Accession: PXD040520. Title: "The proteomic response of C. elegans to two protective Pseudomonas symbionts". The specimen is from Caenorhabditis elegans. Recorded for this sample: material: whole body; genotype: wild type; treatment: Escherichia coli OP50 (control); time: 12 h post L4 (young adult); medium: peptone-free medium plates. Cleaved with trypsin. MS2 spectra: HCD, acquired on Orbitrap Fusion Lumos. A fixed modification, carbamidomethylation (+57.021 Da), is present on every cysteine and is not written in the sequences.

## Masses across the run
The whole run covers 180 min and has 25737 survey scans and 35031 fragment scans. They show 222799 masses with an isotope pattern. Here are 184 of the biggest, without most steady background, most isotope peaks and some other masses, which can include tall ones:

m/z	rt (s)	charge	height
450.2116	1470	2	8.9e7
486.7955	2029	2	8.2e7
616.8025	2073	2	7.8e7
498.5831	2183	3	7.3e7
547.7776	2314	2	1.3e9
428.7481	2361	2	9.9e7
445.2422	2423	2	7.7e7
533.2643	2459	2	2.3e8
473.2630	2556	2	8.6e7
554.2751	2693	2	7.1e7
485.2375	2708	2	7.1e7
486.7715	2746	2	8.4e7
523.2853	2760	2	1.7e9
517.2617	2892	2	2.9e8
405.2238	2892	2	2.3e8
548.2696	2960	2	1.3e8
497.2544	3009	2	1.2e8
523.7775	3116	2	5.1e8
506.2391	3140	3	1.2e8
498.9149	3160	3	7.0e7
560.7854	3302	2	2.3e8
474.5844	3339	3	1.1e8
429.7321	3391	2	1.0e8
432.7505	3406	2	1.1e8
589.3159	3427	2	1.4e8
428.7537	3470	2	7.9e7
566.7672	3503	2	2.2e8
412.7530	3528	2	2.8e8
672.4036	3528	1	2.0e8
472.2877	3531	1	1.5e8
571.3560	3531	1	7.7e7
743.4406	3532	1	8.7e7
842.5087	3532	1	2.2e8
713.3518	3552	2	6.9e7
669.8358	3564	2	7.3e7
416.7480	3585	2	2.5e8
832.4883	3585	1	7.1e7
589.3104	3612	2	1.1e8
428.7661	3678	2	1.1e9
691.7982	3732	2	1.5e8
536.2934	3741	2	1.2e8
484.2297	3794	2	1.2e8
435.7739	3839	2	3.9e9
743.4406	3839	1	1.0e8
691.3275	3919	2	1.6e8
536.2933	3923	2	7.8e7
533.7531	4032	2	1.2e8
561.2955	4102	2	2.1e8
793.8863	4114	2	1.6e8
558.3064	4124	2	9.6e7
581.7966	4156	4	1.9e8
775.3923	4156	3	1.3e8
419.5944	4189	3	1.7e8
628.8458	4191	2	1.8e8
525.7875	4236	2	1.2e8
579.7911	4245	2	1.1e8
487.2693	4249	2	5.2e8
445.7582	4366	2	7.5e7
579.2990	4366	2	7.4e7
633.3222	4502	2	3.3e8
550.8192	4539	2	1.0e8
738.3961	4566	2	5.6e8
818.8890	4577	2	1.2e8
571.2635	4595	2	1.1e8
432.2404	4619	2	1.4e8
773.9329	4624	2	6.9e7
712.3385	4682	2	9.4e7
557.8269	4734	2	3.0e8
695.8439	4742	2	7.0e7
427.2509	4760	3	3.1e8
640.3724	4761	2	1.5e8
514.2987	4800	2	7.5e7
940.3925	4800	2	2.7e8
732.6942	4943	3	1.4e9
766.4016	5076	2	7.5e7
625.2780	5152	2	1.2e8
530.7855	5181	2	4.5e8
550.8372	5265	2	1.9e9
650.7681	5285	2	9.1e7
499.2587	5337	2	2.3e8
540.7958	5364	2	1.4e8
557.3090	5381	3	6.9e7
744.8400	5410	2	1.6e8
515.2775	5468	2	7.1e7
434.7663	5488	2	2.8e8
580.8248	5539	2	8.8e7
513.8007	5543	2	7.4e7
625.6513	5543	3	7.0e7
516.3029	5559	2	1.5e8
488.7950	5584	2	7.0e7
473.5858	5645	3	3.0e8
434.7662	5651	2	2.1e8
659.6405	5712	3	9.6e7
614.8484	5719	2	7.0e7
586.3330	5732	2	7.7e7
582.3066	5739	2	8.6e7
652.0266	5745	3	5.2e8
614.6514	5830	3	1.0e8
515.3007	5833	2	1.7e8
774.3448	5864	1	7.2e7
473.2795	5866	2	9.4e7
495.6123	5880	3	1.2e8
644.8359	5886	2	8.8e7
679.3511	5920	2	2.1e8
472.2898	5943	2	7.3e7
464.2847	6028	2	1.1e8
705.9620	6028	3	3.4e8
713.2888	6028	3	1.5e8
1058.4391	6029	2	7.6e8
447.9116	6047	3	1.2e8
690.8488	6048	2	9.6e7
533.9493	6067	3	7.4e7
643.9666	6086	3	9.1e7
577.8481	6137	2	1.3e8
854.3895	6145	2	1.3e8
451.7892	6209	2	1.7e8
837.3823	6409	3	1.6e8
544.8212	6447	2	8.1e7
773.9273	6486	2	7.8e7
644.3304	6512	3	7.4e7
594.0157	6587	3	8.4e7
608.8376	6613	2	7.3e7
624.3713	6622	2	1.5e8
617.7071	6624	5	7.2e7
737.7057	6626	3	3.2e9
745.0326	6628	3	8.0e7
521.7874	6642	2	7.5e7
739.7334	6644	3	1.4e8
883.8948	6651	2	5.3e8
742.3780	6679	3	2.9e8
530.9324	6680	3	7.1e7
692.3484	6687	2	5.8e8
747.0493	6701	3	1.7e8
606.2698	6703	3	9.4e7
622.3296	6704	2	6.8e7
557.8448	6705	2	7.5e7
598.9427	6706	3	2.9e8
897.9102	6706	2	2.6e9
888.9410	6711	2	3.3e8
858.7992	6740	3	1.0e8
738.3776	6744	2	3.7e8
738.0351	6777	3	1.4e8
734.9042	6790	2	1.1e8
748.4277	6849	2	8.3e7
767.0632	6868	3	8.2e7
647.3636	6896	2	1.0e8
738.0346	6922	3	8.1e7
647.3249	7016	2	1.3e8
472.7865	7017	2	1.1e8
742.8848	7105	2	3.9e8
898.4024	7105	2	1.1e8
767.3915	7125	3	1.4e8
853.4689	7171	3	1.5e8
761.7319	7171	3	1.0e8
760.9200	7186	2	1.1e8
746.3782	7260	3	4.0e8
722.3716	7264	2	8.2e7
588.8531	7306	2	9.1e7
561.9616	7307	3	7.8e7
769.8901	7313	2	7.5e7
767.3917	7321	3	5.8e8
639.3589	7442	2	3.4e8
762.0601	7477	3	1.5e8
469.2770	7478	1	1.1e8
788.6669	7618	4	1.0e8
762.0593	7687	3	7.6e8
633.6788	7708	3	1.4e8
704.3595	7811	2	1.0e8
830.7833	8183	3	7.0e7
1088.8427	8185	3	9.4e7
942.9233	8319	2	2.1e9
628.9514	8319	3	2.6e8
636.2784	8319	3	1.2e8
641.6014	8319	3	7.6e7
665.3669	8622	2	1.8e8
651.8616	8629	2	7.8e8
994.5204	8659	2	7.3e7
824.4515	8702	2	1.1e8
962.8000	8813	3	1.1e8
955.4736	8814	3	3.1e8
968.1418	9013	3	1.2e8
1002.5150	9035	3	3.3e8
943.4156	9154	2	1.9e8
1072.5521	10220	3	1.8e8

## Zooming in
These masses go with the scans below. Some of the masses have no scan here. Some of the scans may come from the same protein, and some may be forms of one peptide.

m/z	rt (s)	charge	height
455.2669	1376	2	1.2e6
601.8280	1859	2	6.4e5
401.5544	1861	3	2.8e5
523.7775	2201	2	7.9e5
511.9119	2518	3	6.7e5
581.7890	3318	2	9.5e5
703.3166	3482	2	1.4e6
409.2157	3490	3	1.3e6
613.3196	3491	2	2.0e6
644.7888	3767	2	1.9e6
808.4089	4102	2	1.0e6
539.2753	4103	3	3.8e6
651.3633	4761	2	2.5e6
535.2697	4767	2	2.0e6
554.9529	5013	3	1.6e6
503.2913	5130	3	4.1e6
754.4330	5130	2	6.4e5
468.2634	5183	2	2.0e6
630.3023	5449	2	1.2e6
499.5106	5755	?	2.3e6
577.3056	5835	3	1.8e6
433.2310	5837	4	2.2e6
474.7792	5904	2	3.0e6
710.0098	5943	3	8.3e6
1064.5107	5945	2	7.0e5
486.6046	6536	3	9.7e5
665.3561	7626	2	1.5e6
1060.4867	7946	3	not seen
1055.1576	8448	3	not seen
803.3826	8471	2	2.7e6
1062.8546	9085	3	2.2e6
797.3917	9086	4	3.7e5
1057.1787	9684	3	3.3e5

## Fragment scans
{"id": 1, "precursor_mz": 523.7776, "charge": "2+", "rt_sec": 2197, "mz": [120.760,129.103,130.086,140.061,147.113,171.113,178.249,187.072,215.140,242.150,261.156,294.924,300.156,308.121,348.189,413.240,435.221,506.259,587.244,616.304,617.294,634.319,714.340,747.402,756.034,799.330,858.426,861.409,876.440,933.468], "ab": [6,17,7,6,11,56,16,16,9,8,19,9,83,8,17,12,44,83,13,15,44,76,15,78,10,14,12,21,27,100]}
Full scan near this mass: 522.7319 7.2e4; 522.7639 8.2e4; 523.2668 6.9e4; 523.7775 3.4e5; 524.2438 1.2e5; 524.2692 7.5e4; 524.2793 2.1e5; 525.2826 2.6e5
Labelled peaks: 147.11 y1; 261.16 y3; 348.19 y4; 435.22 y5; 506.26 y6; 634.32 y7; 747.40 y8; 876.44 y9; 933.47 y10; 171.11 b2; 300.16 b3; 413.24 b4; 129.10 y1-H2O; 130.09 y1-NH3; 616.30 y7-H2O; 617.29 y7-NH3; 858.43 y9-H2O; 187.07 internal-GE; 242.15 internal-LQ
Best match: LGELQASSGGK
Estimated confidence: 99%
Protein: Probable 4-aminobutyrate aminotransferase, mitochondrial (gta-1, Q21217)

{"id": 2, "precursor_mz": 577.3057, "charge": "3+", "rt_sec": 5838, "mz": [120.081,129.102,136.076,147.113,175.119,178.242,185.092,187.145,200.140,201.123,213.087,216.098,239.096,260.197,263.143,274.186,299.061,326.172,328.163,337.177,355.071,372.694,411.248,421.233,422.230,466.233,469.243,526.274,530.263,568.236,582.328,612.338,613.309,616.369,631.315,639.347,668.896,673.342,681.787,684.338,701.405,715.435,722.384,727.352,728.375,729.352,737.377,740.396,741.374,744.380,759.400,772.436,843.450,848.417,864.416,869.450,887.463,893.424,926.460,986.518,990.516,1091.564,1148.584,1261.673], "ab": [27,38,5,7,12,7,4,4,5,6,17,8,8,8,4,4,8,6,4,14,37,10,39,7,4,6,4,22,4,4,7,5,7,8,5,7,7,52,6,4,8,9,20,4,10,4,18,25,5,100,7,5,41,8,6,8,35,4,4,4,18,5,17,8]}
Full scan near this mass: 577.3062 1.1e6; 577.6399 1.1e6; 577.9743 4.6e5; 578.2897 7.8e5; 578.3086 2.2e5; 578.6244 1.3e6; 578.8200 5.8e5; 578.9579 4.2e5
Labelled peaks: 175.12 y1; 274.19 y2; 411.25 y3; 526.27 y4; 673.34 y5; 337.18 y5++; 744.38 y6; 372.69 y6++; 843.45 y7; 422.23 y7++; 990.52 y8; 1091.56 y9; 1148.58 y10; 1261.67 y11; 737.38 y13++; 469.24 b5; 582.33 b6; 639.35 b7; 740.40 b8; 887.46 b9; 727.35 y6-NH3; 728.38 y13-H2O++; 120.08 b3-H2O++; 722.38 b8-H2O; 869.45 b9-H2O; 185.09 internal-PD-CO; 200.14 internal-AK; 213.09 internal-PD; 326.17 internal-PDI
Best match: GAKPDIGTFVAFDHVR
Estimated confidence: 99%
Protein: 4-hydroxyphenylpyruvate dioxygenase (hpd-1, Q22633)

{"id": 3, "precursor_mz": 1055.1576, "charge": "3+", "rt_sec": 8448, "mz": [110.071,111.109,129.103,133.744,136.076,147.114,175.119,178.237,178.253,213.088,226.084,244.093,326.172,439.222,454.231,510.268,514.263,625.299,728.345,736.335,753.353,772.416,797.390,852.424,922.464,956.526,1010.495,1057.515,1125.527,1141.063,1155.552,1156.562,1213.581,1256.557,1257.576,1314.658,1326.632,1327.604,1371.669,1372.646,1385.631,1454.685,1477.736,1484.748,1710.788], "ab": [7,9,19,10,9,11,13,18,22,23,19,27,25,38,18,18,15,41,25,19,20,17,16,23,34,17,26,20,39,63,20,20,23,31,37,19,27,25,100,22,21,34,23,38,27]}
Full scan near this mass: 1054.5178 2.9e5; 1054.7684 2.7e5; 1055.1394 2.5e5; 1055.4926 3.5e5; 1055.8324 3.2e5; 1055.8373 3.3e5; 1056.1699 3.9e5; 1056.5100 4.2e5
Labelled peaks: 147.11 y1; 439.22 y3; 625.30 y4; 753.35 y5; 852.42 y6; 1010.50 y8; 1125.53 y9; 1256.56 y10; 1155.55 b10; 1326.63 b12; 1454.69 b13; 736.34 y5-NH3; 514.26 b5-NH3; 129.10 a2; 326.17 internal-PDL; 454.23 internal-QPDL; 110.07 immonium H; 136.08 immonium Y; 1156.56 b10 13C
Best match: VGLNFLDHCVGNQPDLQMDSAVQWYEK
Estimated confidence: 90%
Protein: 4-hydroxyphenylpyruvate dioxygenase (hpd-1, Q22633)

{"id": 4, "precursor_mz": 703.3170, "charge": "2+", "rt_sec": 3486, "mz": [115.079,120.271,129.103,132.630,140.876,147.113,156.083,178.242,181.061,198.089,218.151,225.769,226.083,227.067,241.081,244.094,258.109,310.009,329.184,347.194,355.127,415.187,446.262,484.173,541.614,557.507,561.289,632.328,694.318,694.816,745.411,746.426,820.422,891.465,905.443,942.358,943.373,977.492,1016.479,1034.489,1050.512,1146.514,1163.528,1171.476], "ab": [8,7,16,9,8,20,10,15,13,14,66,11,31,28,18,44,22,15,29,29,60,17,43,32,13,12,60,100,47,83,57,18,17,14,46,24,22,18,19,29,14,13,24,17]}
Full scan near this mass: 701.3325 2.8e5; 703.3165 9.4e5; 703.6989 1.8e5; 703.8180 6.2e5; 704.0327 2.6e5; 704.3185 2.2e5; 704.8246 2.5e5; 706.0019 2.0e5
Labelled peaks: 147.11 y1; 218.15 y2; 347.19 y3; 446.26 y4; 561.29 y5; 632.33 y6; 745.41 y7; 905.44 y8; 1034.49 y9; 244.09 b2; 129.10 y1-H2O; 329.18 y3-H2O; 1016.48 y9-H2O; 226.08 b2-H2O; 227.07 b2-NH3; 355.13 b3-NH3; 484.17 b4-NH3; 942.36 b8-H2O; 694.32 precursor-H2O++; 258.11 internal-QE; 415.19 internal-ADVE
Best match: QDQECLADVEAK
Estimated confidence: 99%
Protein: Probable 4-aminobutyrate aminotransferase, mitochondrial (gta-1, Q21217)

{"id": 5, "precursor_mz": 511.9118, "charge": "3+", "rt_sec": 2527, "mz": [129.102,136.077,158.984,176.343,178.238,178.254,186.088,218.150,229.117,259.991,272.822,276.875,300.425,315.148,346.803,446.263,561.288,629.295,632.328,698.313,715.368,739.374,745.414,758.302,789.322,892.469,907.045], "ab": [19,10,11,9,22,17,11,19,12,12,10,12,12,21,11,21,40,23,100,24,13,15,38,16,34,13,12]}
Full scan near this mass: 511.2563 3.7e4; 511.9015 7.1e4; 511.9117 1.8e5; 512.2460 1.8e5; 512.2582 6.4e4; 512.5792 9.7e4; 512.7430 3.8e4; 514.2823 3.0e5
Relative to scan 4, the neutral mass is about 128.09 Da heavier. Shared peaks include scan 4's y2, y4, y5, y6 and y7.
Labelled peaks: 218.15 y2; 446.26 y4; 561.29 y5; 632.33 y6; 745.41 y7; 629.30 b5; 315.15 b5++; 789.32 b6; 129.10 y1-H2O; 229.12 internal-VE
Best match: KQDQECLADVEAK
Estimated confidence: 99%
Protein: Probable 4-aminobutyrate aminotransferase, mitochondrial (gta-1, Q21217)

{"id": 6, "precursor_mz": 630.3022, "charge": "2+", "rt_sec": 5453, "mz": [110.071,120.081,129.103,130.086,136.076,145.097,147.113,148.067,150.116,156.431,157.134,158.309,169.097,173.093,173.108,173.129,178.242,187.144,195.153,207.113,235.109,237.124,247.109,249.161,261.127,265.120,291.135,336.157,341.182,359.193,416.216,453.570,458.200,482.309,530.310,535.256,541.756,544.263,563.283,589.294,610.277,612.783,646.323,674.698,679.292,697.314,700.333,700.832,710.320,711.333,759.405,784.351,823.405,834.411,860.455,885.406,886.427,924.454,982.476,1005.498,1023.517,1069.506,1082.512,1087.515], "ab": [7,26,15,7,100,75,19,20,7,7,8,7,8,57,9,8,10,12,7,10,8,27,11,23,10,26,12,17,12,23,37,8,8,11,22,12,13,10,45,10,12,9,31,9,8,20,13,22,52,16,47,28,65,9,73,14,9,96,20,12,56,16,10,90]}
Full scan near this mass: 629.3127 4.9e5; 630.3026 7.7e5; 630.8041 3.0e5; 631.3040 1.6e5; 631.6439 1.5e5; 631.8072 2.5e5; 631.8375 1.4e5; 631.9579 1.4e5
Labelled peaks: 147.11 y1; 359.19 y3; 416.22 y4; 563.28 y5; 710.32 y6; 823.41 y7; 924.45 y8; 1087.52 y9; 544.26 y9++; 173.09 b2; 336.16 b3; 129.10 y1-H2O; 130.09 y1-NH3; 341.18 y3-H2O; 646.32 y6-CH4SO; 759.41 y7-CH4SO; 860.46 y8-CH4SO; 1023.52 y9-CH4SO; 1069.51 y9-H2O; 535.26 y9-H2O++; 145.10 a2; 207.11 internal-AY-CO; 235.11 internal-AY; 237.12 internal-YT-CO; 247.11 internal-YT-H2O; 261.13 internal-IM(+15.99); 265.12 internal-YT; 120.08 immonium F; 136.08 immonium Y
Best match: TAYTIM(+15.99)FGPDK
Estimated confidence: 99%
Protein: Calnexin (cnx-1, P34652)

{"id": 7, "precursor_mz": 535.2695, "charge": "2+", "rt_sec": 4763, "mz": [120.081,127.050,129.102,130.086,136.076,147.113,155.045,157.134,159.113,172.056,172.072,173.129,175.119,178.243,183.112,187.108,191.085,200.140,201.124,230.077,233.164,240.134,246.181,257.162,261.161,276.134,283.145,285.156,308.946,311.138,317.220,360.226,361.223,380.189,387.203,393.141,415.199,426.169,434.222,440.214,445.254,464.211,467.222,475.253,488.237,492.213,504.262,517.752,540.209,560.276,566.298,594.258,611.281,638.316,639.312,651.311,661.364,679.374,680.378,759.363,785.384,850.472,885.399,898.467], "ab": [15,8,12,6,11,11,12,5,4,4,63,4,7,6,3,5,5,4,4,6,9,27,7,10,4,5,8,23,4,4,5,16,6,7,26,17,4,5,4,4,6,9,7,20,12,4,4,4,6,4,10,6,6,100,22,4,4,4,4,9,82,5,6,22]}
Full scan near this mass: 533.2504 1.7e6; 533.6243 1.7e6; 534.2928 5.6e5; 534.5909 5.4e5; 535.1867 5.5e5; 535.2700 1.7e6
Labelled peaks: 147.11 y1; 246.18 y2; 360.23 y3; 475.25 y4; 638.32 y5; 785.38 y6; 898.47 y7; 172.07 b2; 285.16 b3; 129.10 y1-H2O; 130.09 y1-NH3; 155.05 b2-NH3; 415.20 b4-NH3; 257.16 a3; 230.08 internal-DN; 233.16 internal-LF-CO; 261.16 internal-LF; 283.15 internal-FY-CO; 311.14 internal-FY; 393.14 internal-YDN; 426.17 internal-FYD; 492.21 internal-YDNV; 540.21 internal-FYDN; 120.08 immonium F; 136.08 immonium Y
Best match: GNLFYDNVK
Estimated confidence: 99%
Protein: 4-hydroxyphenylpyruvate dioxygenase (hpd-1, Q22633)

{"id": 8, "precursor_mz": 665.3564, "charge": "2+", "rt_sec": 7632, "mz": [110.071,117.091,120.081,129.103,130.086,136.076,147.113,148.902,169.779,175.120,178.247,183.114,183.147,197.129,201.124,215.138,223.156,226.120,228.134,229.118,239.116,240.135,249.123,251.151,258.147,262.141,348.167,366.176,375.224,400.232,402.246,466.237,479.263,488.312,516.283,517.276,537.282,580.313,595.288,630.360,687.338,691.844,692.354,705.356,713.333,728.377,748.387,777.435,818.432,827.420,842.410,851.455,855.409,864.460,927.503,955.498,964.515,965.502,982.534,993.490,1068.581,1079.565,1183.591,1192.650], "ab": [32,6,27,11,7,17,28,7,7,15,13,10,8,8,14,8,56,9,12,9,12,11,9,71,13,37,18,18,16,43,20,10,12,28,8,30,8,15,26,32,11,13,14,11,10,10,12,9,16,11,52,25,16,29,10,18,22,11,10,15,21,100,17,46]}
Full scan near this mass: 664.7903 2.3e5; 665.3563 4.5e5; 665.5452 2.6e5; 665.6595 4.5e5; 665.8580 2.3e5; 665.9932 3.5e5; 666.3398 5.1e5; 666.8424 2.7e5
Labelled peaks: 147.11 y1; 262.14 y2; 375.22 y3; 488.31 y4; 851.46 y7; 1079.57 y9; 1192.65 y10; 251.15 b2; 366.18 b3; 479.26 b4; 580.31 b5; 842.41 b7; 955.50 b8; 1068.58 b9; 1183.59 b10; 129.10 y1-H2O; 130.09 y1-NH3; 348.17 b3-H2O; 223.16 a2; 927.50 a8; 197.13 internal-LT-H2O; 201.12 internal-LD-CO; 215.14 internal-LT; 229.12 internal-LD; 249.12 internal-TF; 110.07 immonium H; 120.08 immonium F
Best match: HLDLTFDLLDK
Estimated confidence: 99%
Protein: Probable 4-aminobutyrate aminotransferase, mitochondrial (gta-1, Q21217)

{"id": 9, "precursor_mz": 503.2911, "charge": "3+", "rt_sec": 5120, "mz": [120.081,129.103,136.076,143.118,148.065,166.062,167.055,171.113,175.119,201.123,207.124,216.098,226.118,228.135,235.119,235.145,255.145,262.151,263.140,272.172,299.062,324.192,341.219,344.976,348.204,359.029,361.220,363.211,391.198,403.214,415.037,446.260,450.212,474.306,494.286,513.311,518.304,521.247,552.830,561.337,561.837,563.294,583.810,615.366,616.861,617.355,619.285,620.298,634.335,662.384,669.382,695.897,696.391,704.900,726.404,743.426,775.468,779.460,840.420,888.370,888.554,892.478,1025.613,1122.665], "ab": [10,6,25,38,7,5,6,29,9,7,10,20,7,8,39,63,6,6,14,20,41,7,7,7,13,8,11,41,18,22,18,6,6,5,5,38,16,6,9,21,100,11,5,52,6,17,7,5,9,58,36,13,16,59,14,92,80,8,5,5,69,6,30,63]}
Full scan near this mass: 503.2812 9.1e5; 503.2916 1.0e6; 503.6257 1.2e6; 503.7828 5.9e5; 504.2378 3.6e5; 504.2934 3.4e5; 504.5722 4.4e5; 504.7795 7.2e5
Labelled peaks: 175.12 y1; 262.15 y2; 361.22 y3; 474.31 y4; 561.34 y5; 662.38 y6; 775.47 y7; 888.55 y8; 1025.61 y9; 513.31 y9++; 1122.67 y10; 561.84 y10++; 669.38 y12++; 704.90 y13++; 171.11 b2; 552.83 y10-H2O++; 616.86 y11-H2O++; 617.36 y11-NH3++; 695.90 y13-H2O++; 696.39 y13-NH3++; 143.12 a2; 201.12 internal-SL; 207.12 internal-PH-CO; 216.10 internal-SQ; 226.12 internal-QP; 235.12 internal-PH; 348.20 internal-PHL; 450.21 internal-SQPH
Best match: VASQPHLITSLVSR
Estimated confidence: 99%
Protein: Probable 4-aminobutyrate aminotransferase, mitochondrial (gta-1, Q21217)

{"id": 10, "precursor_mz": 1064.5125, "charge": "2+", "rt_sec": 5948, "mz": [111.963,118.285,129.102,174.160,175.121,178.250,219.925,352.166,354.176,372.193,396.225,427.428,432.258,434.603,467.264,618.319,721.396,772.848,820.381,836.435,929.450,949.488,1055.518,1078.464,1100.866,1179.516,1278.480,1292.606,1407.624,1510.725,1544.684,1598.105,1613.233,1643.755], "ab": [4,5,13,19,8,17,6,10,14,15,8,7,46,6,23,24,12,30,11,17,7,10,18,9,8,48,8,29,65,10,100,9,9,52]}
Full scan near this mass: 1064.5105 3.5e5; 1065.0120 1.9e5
Labelled peaks: 175.12 y1; 432.26 y4; 618.32 y6; 820.38 y8; 1078.46 y10; 1179.52 y11; 1292.61 y12; 1407.62 y13; 1544.68 y14; 772.85 y14++; 1643.76 y15; 929.45 y17++; 372.19 b5; 721.40 b8; 836.44 b9; 1510.73 b15; 354.18 b5-H2O; 467.26 b6-H2O; 1055.52 precursor-H2O++
Best match: AAGATIVHDITEESDADGSIR
Estimated confidence: 99%
Protein: 4-hydroxyphenylpyruvate dioxygenase (hpd-1, Q22633)

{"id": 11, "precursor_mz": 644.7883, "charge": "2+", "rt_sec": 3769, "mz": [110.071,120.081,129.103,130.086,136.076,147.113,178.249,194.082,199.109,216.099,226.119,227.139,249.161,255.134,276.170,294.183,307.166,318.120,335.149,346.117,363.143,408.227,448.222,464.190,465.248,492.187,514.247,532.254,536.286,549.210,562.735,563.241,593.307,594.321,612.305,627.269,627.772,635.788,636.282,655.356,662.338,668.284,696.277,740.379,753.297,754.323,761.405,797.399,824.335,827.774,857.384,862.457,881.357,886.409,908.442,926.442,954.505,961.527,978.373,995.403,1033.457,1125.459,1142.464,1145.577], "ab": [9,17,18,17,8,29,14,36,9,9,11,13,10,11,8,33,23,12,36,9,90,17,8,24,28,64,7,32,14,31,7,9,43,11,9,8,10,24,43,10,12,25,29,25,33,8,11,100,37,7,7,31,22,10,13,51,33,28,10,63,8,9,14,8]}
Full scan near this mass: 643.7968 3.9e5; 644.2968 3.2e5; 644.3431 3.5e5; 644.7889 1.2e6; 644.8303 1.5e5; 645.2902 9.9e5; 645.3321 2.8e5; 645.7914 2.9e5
Labelled peaks: 147.11 y1; 294.18 y2; 408.23 y3; 465.25 y4; 536.29 y5; 593.31 y6; 740.38 y7; 797.40 y8; 926.44 y9; 532.25 y10++; 363.14 b3; 492.19 b4; 549.21 b5; 696.28 b6; 753.30 b7; 824.34 b8; 881.36 b9; 995.40 b10; 1142.46 b11; 129.10 y1-H2O; 130.09 y1-NH3; 276.17 y2-H2O; 448.22 y4-NH3; 346.12 b3-NH3; 978.37 b10-NH3; 562.74 b11-H2O++; 335.15 a3; 464.19 a4; 668.28 a6; 635.79 precursor-H2O++; 636.28 precursor-NH3++; 110.07 immonium H; 120.08 immonium F; 563.24 b11-H2O++ 13C
Best match: (-17.03)-QNHEGFGAGNFK
Estimated confidence: 99%
Protein: 4-hydroxyphenylpyruvate dioxygenase (hpd-1, Q22633)

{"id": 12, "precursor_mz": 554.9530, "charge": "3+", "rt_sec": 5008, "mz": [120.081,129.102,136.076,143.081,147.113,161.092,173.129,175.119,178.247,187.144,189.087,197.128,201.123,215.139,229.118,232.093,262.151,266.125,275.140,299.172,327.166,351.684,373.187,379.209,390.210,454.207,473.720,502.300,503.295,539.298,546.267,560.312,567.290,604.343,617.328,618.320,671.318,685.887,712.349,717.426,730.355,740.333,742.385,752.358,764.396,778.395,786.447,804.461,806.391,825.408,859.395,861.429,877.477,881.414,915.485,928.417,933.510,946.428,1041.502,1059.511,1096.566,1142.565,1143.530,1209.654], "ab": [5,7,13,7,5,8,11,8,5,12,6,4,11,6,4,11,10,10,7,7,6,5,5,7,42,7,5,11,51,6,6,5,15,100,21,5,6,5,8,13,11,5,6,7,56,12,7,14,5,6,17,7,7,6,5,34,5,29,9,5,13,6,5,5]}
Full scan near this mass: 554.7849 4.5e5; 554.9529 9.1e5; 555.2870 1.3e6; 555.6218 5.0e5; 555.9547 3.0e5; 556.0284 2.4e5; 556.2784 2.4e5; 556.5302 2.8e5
Labelled peaks: 175.12 y1; 262.15 y2; 390.21 y3; 503.30 y4; 604.34 y5; 717.43 y6; 804.46 y7; 933.51 y8; 1096.57 y9; 1209.65 y10; 189.09 b2; 454.21 b5; 567.29 b6; 730.36 b7; 859.40 b8; 946.43 b9; 473.72 b9++; 1059.51 b10; 373.19 y3-NH3; 786.45 y7-H2O; 915.49 y8-H2O; 275.14 b6-H2O++; 712.35 b7-H2O; 928.42 b9-H2O; 1041.50 b10-H2O; 161.09 a2; 539.30 a6; 173.13 internal-SL-CO; 187.14 internal-LT-CO; 197.13 internal-LT-H2O; 201.12 internal-SL; 215.14 internal-LT; 266.13 internal-GAH; 379.21 internal-GAHL; 136.08 immonium Y
Best match: STGAHLYESLTLQSR
Estimated confidence: 99%
Protein: Innexin (inx-13, O44887)

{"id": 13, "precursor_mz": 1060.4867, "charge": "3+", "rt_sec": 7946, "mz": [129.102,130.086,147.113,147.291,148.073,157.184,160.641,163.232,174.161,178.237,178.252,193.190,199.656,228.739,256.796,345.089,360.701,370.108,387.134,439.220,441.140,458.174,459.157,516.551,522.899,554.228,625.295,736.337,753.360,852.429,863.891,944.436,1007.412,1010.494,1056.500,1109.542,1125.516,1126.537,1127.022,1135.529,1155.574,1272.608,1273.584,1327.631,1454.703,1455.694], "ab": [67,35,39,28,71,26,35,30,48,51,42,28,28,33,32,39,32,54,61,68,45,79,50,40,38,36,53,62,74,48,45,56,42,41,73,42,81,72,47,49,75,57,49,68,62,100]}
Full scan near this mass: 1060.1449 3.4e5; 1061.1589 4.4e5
Relative to scan 3, this peptide measures about 15.99 Da heavier. Recurring here: that scan's b13, y1, y3, y4, y5, y6, y8 and y9.
Labelled peaks: 147.11 y1; 439.22 y3; 625.30 y4; 753.36 y5; 852.43 y6; 1010.49 y8; 1125.52 y9; 1056.50 b9; 1155.57 b10; 1454.70 b13; 130.09 y1-NH3; 736.34 y5-NH3; 129.10 a2; 1455.69 b13 13C
Best match: VGLNFLDHCVGNQPDLQM(+15.99)DSAVQWYEK
Estimated confidence: 85%
Protein: 4-hydroxyphenylpyruvate dioxygenase (hpd-1, Q22633)

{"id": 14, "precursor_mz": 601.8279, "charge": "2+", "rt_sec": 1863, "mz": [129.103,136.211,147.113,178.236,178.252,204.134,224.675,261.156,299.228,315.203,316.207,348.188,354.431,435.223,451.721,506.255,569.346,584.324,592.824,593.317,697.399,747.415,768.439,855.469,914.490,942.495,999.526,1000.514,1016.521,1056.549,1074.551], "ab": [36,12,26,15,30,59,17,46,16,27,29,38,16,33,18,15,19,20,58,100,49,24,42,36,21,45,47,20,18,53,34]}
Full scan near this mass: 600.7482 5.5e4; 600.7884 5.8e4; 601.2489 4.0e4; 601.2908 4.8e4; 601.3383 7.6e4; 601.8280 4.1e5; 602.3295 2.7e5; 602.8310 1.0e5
Against scan 1, the neutral mass is about 156.10 Da heavier. Shared peaks include that scan's y1, y3, y4, y5 and y6. Shifted by that mass: that scan's b4 to 569.35 (b5 here).
Labelled peaks: 147.11 y1; 204.13 y2; 261.16 y3; 348.19 y4; 435.22 y5; 506.26 y6; 569.35 b5; 697.40 b6; 768.44 b7; 855.47 b8; 942.50 b9; 999.53 b10; 1056.55 b11; 129.10 y1-H2O; 592.82 precursor-H2O++; 593.32 precursor-NH3++
Best match: RLGELQASSGGK
Estimated confidence: 99%
Protein: Probable 4-aminobutyrate aminotransferase, mitochondrial (gta-1, Q21217)

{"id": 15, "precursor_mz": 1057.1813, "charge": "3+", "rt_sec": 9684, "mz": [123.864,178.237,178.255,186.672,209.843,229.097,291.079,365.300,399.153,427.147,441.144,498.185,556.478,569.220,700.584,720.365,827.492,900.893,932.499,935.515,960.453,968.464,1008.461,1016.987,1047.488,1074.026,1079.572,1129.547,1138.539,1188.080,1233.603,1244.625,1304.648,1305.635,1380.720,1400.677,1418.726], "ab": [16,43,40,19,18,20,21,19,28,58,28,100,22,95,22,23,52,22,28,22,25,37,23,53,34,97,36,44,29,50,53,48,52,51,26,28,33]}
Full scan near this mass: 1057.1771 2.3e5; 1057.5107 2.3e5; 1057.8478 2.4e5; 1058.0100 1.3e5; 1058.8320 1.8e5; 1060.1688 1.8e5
Labelled peaks: 935.52 y8; 1079.57 y10; 1074.03 y20++; 1138.54 y21++; 1188.08 y22++; 1244.63 y23++; 427.15 b4; 498.19 b5; 569.22 b6; 960.45 y18-NH3++; 1016.99 y19-NH3++; 1129.55 y21-H2O++; 399.15 a4
Best match: DN(-17.03)DVAAIIVEPIQAEGGDHYGSPAFFQGLR
Estimated confidence: 35%
Protein: Probable 4-aminobutyrate aminotransferase, mitochondrial (gta-1, Q21217), if the peptide is right

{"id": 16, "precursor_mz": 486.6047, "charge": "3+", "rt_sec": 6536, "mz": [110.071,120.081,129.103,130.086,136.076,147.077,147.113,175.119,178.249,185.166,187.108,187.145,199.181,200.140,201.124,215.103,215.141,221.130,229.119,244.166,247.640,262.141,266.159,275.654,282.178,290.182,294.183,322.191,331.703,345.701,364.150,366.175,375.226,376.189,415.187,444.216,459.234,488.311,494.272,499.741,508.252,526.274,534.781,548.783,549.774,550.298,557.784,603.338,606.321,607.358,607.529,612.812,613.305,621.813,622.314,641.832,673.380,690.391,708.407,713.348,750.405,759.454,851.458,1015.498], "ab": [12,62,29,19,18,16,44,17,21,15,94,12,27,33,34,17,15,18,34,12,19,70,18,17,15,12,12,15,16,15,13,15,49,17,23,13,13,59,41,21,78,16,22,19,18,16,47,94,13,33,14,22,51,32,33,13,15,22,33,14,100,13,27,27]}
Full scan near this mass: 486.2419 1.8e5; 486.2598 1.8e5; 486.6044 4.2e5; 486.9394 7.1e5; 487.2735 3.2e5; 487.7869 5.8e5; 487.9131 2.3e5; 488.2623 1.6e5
Relative to scan 8, the neutral mass is about 128.09 Da heavier. Recurring here: scan 8's y1, y2, y3, y4 and y7. Shifted by that mass: scan 8's b3 to 494.27 (b4 here), b4 to 607.36 (b5 here), b5 to 708.41 (b6 here).
Labelled peaks: 147.11 y1; 262.14 y2; 375.23 y3; 488.31 y4; 603.34 y5; 750.41 y6; 851.46 y7; 266.16 b2; 494.27 b4; 247.64 b4++; 607.36 b5; 708.41 b6; 129.10 y1-H2O; 130.09 y1-NH3; 690.39 b6-H2O; 345.70 b6-H2O++; 364.15 internal-TFD; 376.19 internal-FDL; 110.07 immonium H; 120.08 immonium F
Best match: KHLDLTFDLLDK
Estimated confidence: 99%
Protein: Probable 4-aminobutyrate aminotransferase, mitochondrial (gta-1, Q21217)

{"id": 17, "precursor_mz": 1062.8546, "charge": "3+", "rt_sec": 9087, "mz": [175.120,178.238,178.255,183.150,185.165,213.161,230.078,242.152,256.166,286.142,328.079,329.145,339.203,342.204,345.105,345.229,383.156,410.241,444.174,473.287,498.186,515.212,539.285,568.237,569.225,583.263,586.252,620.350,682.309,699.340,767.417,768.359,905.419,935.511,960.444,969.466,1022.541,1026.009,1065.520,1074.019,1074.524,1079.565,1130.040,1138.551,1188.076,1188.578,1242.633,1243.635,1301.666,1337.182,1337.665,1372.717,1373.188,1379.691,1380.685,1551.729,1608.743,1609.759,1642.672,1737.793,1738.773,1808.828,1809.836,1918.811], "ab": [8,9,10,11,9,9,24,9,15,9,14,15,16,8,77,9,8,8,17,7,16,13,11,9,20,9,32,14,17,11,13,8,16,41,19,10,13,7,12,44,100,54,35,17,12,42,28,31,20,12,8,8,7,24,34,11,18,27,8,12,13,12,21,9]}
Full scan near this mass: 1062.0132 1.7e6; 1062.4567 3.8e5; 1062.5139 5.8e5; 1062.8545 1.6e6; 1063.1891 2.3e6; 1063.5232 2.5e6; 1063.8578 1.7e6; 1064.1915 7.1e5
Labelled peaks: 175.12 y1; 345.23 y3; 473.29 y4; 620.35 y5; 767.42 y6; 935.51 y8; 1022.54 y9; 1079.57 y10; 1242.63 y11; 1379.69 y12; 1551.73 y14; 1608.74 y15; 1737.79 y16; 1808.83 y17; 1074.02 y20++; 1138.55 y21++; 1188.08 y22++; 230.08 b2; 345.11 b3; 444.17 b4; 515.21 b5; 586.25 b6; 699.34 b7; 960.44 y18-NH3++; 1065.52 y20-NH3++; 1130.04 y21-NH3++; 328.08 b3-NH3; 498.19 b5-NH3; 568.24 b6-H2O; 569.23 b6-NH3; 682.31 b7-NH3; 185.17 internal-IV-CO; 213.16 internal-IV; 242.15 internal-IQ; 256.17 internal-AAI; 286.14 internal-DVA; 329.15 internal-NDV; 339.20 internal-PIQ; 342.20 internal-IVE; 410.24 internal-PIQA; 539.29 internal-PIQAE; 1074.52 y20++ 13C; 1243.64 y11 13C; 1380.69 y12 13C; 1609.76 y15 13C; 1809.84 y17 13C
Best match: DNDVAAIIVEPIQAEGGDHYGSPAFFQGLR
Estimated confidence: 99%
Protein: Probable 4-aminobutyrate aminotransferase, mitochondrial (gta-1, Q21217)

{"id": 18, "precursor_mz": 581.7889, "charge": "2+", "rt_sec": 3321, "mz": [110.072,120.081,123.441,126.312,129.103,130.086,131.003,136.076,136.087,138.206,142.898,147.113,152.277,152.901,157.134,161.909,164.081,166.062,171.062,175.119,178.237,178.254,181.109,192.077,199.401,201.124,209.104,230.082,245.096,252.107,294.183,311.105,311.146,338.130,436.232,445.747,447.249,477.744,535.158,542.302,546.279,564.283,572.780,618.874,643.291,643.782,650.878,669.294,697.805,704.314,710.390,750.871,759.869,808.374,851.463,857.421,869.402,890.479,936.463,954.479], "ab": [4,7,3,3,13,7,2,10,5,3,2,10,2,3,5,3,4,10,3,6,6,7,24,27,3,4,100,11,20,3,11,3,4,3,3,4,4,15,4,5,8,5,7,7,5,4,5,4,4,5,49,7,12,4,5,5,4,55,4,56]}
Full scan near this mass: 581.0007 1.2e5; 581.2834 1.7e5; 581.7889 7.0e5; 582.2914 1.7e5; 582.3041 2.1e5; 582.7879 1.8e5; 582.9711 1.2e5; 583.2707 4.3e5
Labelled peaks: 147.11 y1; 294.18 y2; 542.30 y4; 710.39 y6; 857.42 y7; 954.48 y8; 477.74 y8++; 546.28 y9++; 209.10 b2; 311.15 b6++; 869.40 b8; 129.10 y1-H2O; 130.09 y1-NH3; 890.48 y8-CH4SO; 936.46 y8-H2O; 445.75 y8-CH4SO++; 704.31 b7-H2O; 181.11 a2; 572.78 precursor-H2O++; 245.10 internal-PM(+15.99); 564.28 internal-PATFF; 110.07 immonium H; 120.08 immonium F
Best match: AHPM(+15.99)PATFFK
Estimated confidence: 99%
Protein: 4-hydroxyphenylpyruvate dioxygenase (hpd-1, Q22633)

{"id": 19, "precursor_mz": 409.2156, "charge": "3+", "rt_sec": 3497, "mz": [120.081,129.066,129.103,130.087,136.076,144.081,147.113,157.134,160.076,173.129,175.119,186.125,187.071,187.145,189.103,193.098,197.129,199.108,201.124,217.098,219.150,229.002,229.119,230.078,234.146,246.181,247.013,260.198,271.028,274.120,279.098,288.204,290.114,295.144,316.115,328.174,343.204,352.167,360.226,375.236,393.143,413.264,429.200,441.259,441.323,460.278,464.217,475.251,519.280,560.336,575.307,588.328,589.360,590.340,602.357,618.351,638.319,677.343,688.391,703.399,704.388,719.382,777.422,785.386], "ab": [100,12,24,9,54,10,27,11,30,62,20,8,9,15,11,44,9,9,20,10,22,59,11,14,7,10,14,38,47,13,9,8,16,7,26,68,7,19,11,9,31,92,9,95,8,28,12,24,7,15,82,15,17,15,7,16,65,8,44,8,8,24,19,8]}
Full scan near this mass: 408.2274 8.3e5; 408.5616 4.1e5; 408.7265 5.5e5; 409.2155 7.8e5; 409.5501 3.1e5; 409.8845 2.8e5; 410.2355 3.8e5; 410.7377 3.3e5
Relative to scan 7, this peptide measures about 156.10 Da heavier. Shared peaks include scan 7's y1, y2, y3, y4, y5 and y6. Moved by the same mass: that scan's b2 to 328.17 (b3 here), b3 to 441.26 (b4 here).
Labelled peaks: 147.11 y1; 246.18 y2; 360.23 y3; 475.25 y4; 638.32 y5; 785.39 y6; 328.17 b3; 441.26 b4; 588.33 b5; 129.10 y1-H2O; 130.09 y1-NH3; 413.26 a4; 560.34 a5; 393.14 internal-YDN; 120.08 immonium F; 136.08 immonium Y
Best match: RGNLFYDNVK
Estimated confidence: 99%
Protein: 4-hydroxyphenylpyruvate dioxygenase (hpd-1, Q22633)

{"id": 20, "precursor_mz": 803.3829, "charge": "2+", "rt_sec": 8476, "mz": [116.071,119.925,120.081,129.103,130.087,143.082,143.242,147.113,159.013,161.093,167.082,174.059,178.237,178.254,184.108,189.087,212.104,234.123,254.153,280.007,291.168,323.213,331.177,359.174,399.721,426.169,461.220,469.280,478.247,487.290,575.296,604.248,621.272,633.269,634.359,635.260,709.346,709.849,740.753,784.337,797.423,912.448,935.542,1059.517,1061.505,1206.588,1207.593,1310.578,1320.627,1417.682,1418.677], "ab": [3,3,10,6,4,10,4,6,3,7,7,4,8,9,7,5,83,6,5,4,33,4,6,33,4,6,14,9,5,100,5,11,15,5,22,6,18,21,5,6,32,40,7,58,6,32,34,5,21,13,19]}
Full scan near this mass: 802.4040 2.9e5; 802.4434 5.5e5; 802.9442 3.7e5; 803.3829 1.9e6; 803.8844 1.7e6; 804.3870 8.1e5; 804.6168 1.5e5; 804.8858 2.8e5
Labelled peaks: 147.11 y1; 291.17 y3; 487.29 y5; 634.36 y6; 797.42 y7; 912.45 y8; 1059.52 y9; 1206.59 y10; 1320.63 y11; 1417.68 y12; 709.35 y12++; 189.09 b2; 129.10 y1-H2O; 130.09 y1-NH3; 469.28 y5-H2O; 161.09 a2; 184.11 internal-PN-CO; 212.10 internal-PN; 254.15 internal-PVG; 359.17 internal-PNF; 426.17 internal-FDY; 621.27 internal-PNFFD; 784.34 internal-PNFFDY; 120.08 immonium F; 709.85 y12++ 13C; 1207.59 y10 13C; 1418.68 y12 13C
Best match: STPNFFDYFPVGSK
Estimated confidence: 99%
Protein: Calnexin (cnx-1, P34652)

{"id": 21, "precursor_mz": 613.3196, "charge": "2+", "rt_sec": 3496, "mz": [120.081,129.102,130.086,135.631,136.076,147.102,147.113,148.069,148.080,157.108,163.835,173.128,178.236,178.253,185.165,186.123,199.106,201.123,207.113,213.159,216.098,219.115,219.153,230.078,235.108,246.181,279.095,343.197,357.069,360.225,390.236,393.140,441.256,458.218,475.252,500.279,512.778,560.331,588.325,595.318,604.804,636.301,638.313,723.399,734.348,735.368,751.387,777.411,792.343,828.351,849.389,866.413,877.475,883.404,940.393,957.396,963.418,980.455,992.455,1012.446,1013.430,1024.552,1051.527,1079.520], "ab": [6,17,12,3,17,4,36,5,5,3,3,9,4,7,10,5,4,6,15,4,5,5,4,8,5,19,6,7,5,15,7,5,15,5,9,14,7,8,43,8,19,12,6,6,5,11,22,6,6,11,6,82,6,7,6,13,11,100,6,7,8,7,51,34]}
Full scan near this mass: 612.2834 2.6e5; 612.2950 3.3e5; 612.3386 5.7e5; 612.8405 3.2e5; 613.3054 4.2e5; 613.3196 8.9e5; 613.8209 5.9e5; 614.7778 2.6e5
Same neutral mass as scan 19, in a different charge state and at about the same time. The peaks in common include scan 19's b4, b5, y1, y2, y3, y4 and y5.
Labelled peaks: 147.11 y1; 246.18 y2; 360.23 y3; 475.25 y4; 638.31 y5; 441.26 b4; 588.33 b5; 751.39 b6; 866.41 b7; 980.46 b8; 1079.52 b9; 129.10 y1-H2O; 130.09 y1-NH3; 343.20 y3-NH3; 1051.53 y9-H2O; 849.39 b7-NH3; 560.33 a5; 604.80 precursor-NH3++; 230.08 internal-DN; 279.10 internal-YD; 393.14 internal-YDN; 120.08 immonium F; 136.08 immonium Y
Best match: RGNLFYDNVK
Estimated confidence: 99%
Protein: 4-hydroxyphenylpyruvate dioxygenase (hpd-1, Q22633)

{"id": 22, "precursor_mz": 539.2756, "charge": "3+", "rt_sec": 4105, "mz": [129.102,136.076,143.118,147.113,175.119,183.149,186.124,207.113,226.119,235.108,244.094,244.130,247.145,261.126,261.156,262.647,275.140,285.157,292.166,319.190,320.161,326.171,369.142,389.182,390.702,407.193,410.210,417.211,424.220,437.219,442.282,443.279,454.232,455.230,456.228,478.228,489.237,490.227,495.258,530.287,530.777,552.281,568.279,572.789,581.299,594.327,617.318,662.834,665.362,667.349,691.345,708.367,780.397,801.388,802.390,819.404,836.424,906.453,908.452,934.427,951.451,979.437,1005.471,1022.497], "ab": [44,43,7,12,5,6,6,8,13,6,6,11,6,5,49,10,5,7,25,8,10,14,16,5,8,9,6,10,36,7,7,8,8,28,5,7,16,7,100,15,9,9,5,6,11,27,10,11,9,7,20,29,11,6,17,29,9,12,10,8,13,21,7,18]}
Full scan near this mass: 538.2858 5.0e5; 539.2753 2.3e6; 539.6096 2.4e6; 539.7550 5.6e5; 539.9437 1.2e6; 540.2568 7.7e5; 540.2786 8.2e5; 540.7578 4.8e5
Labelled peaks: 147.11 y1; 261.16 y2; 424.22 y3; 495.26 y4; 594.33 y5; 708.37 y6; 836.42 y7; 951.45 y8; 581.30 y10++; 662.83 y11++; 292.17 b2; 455.23 b3; 552.28 b4; 665.36 b5; 780.40 b6; 390.70 b6++; 908.45 b7; 1022.50 b8; 129.10 y1-H2O; 244.13 y2-NH3; 407.19 y3-NH3; 478.23 y4-NH3; 691.35 y6-NH3; 819.40 y7-NH3; 410.21 y7-NH3++; 934.43 y8-NH3; 572.79 y10-NH3++; 275.14 b2-NH3; 437.22 b3-H2O; 1005.47 b8-NH3; 207.11 internal-AY-CO; 235.11 internal-AY; 244.09 internal-DQ; 261.13 internal-YP; 285.16 internal-NVA; 326.17 internal-PLD; 454.23 internal-PLDQ; 489.24 internal-YPLD; 136.08 immonium Y
Best match: YKYPLDQNVAYNK
Estimated confidence: 99%
Protein: Probable 4-aminobutyrate aminotransferase, mitochondrial (gta-1, Q21217)

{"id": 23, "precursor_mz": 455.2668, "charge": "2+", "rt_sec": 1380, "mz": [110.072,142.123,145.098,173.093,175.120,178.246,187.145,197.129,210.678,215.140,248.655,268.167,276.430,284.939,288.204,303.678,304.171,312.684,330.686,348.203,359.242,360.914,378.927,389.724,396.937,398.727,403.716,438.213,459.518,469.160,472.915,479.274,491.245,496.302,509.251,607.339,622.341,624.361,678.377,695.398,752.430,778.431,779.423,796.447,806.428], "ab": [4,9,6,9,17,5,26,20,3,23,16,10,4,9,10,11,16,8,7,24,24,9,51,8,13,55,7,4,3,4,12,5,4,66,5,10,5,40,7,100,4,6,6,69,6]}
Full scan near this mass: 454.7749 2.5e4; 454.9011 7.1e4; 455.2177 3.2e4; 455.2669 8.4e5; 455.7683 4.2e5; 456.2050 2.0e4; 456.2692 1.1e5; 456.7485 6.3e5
Labelled peaks: 175.12 y1; 288.20 y2; 359.24 y3; 496.30 y4; 248.66 y4++; 624.36 y5; 312.68 y5++; 695.40 y6; 348.20 y6++; 796.45 y7; 398.73 y7++; 215.14 b2; 479.27 y4-NH3; 607.34 y5-NH3; 304.17 y5-NH3++; 678.38 y6-NH3; 778.43 y7-H2O; 779.42 y7-NH3; 389.72 y7-H2O++; 197.13 b2-H2O; 268.17 b3-H2O; 187.15 a2; 145.10 internal-TA-CO; 173.09 internal-TA; 438.21 internal-TAQH; 110.07 immonium H
Best match: ITAQHAIR
Estimated confidence: 99%
Protein: 4-hydroxyphenylpyruvate dioxygenase (hpd-1, Q22633)

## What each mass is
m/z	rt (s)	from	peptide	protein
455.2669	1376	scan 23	ITAQHAIR	hpd-1
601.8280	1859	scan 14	RLGELQASSGGK	gta-1
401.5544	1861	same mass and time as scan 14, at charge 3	RLGELQASSGGK	gta-1
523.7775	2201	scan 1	LGELQASSGGK	gta-1
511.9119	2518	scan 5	KQDQECLADVEAK	gta-1
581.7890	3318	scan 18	AHPM(+15.99)PATFFK	hpd-1
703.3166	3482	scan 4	QDQECLADVEAK	gta-1
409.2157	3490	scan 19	RGNLFYDNVK	hpd-1
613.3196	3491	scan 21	RGNLFYDNVK	hpd-1
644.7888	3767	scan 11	(-17.03)-QNHEGFGAGNFK	hpd-1
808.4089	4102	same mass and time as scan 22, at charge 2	YKYPLDQNVAYNK	gta-1
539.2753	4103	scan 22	YKYPLDQNVAYNK	gta-1
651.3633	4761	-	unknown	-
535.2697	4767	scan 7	GNLFYDNVK	hpd-1
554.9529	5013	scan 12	STGAHLYESLTLQSR	inx-13
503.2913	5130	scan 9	VASQPHLITSLVSR	gta-1
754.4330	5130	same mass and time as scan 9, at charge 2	VASQPHLITSLVSR	gta-1
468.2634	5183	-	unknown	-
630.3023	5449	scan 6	TAYTIM(+15.99)FGPDK	cnx-1
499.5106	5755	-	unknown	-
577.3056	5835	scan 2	GAKPDIGTFVAFDHVR	hpd-1
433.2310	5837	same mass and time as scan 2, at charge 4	GAKPDIGTFVAFDHVR	hpd-1
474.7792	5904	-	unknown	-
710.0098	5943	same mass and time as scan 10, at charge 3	AAGATIVHDITEESDADGSIR	hpd-1
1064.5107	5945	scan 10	AAGATIVHDITEESDADGSIR	hpd-1
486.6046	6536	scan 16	KHLDLTFDLLDK	gta-1
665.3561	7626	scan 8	HLDLTFDLLDK	gta-1
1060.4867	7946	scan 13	VGLNFLDHCVGNQPDLQM(+15.99)DSAVQWYEK	hpd-1
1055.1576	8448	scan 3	VGLNFLDHCVGNQPDLQMDSAVQWYEK	hpd-1
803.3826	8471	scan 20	STPNFFDYFPVGSK	cnx-1
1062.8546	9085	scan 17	DNDVAAIIVEPIQAEGGDHYGSPAFFQGLR	gta-1
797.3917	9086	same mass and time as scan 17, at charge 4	DNDVAAIIVEPIQAEGGDHYGSPAFFQGLR	gta-1
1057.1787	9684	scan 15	DN(-17.03)DVAAIIVEPIQAEGGDHYGSPAFFQGLR (only a guess)	gta-1, if the peptide is right

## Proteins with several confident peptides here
- Scans 1, 4, 5, 8, 9, 14, 16, 17 and 22: 9 peptides of Probable 4-aminobutyrate aminotransferase, mitochondrial (gta-1, Q21217). These scans cover residues 99-112, 235-260, 268-297, 402-413 and 467-478 of its 483 residues. Scan 15 may belong here too.
- Scans 2, 3, 7, 10, 11, 13, 18, 19, 21 and 23: 8 peptides of 4-hydroxyphenylpyruvate dioxygenase (hpd-1, Q22633). These scans cover residues 7-22, 55-62, 111-131, 161-170, 175-201, 355-366 and 379-388 of its 393 residues.
- Scans 6 and 20: 2 peptides of Calnexin (cnx-1, P34652). These scans cover residues 57-70 and 175-185 of its 619 residues.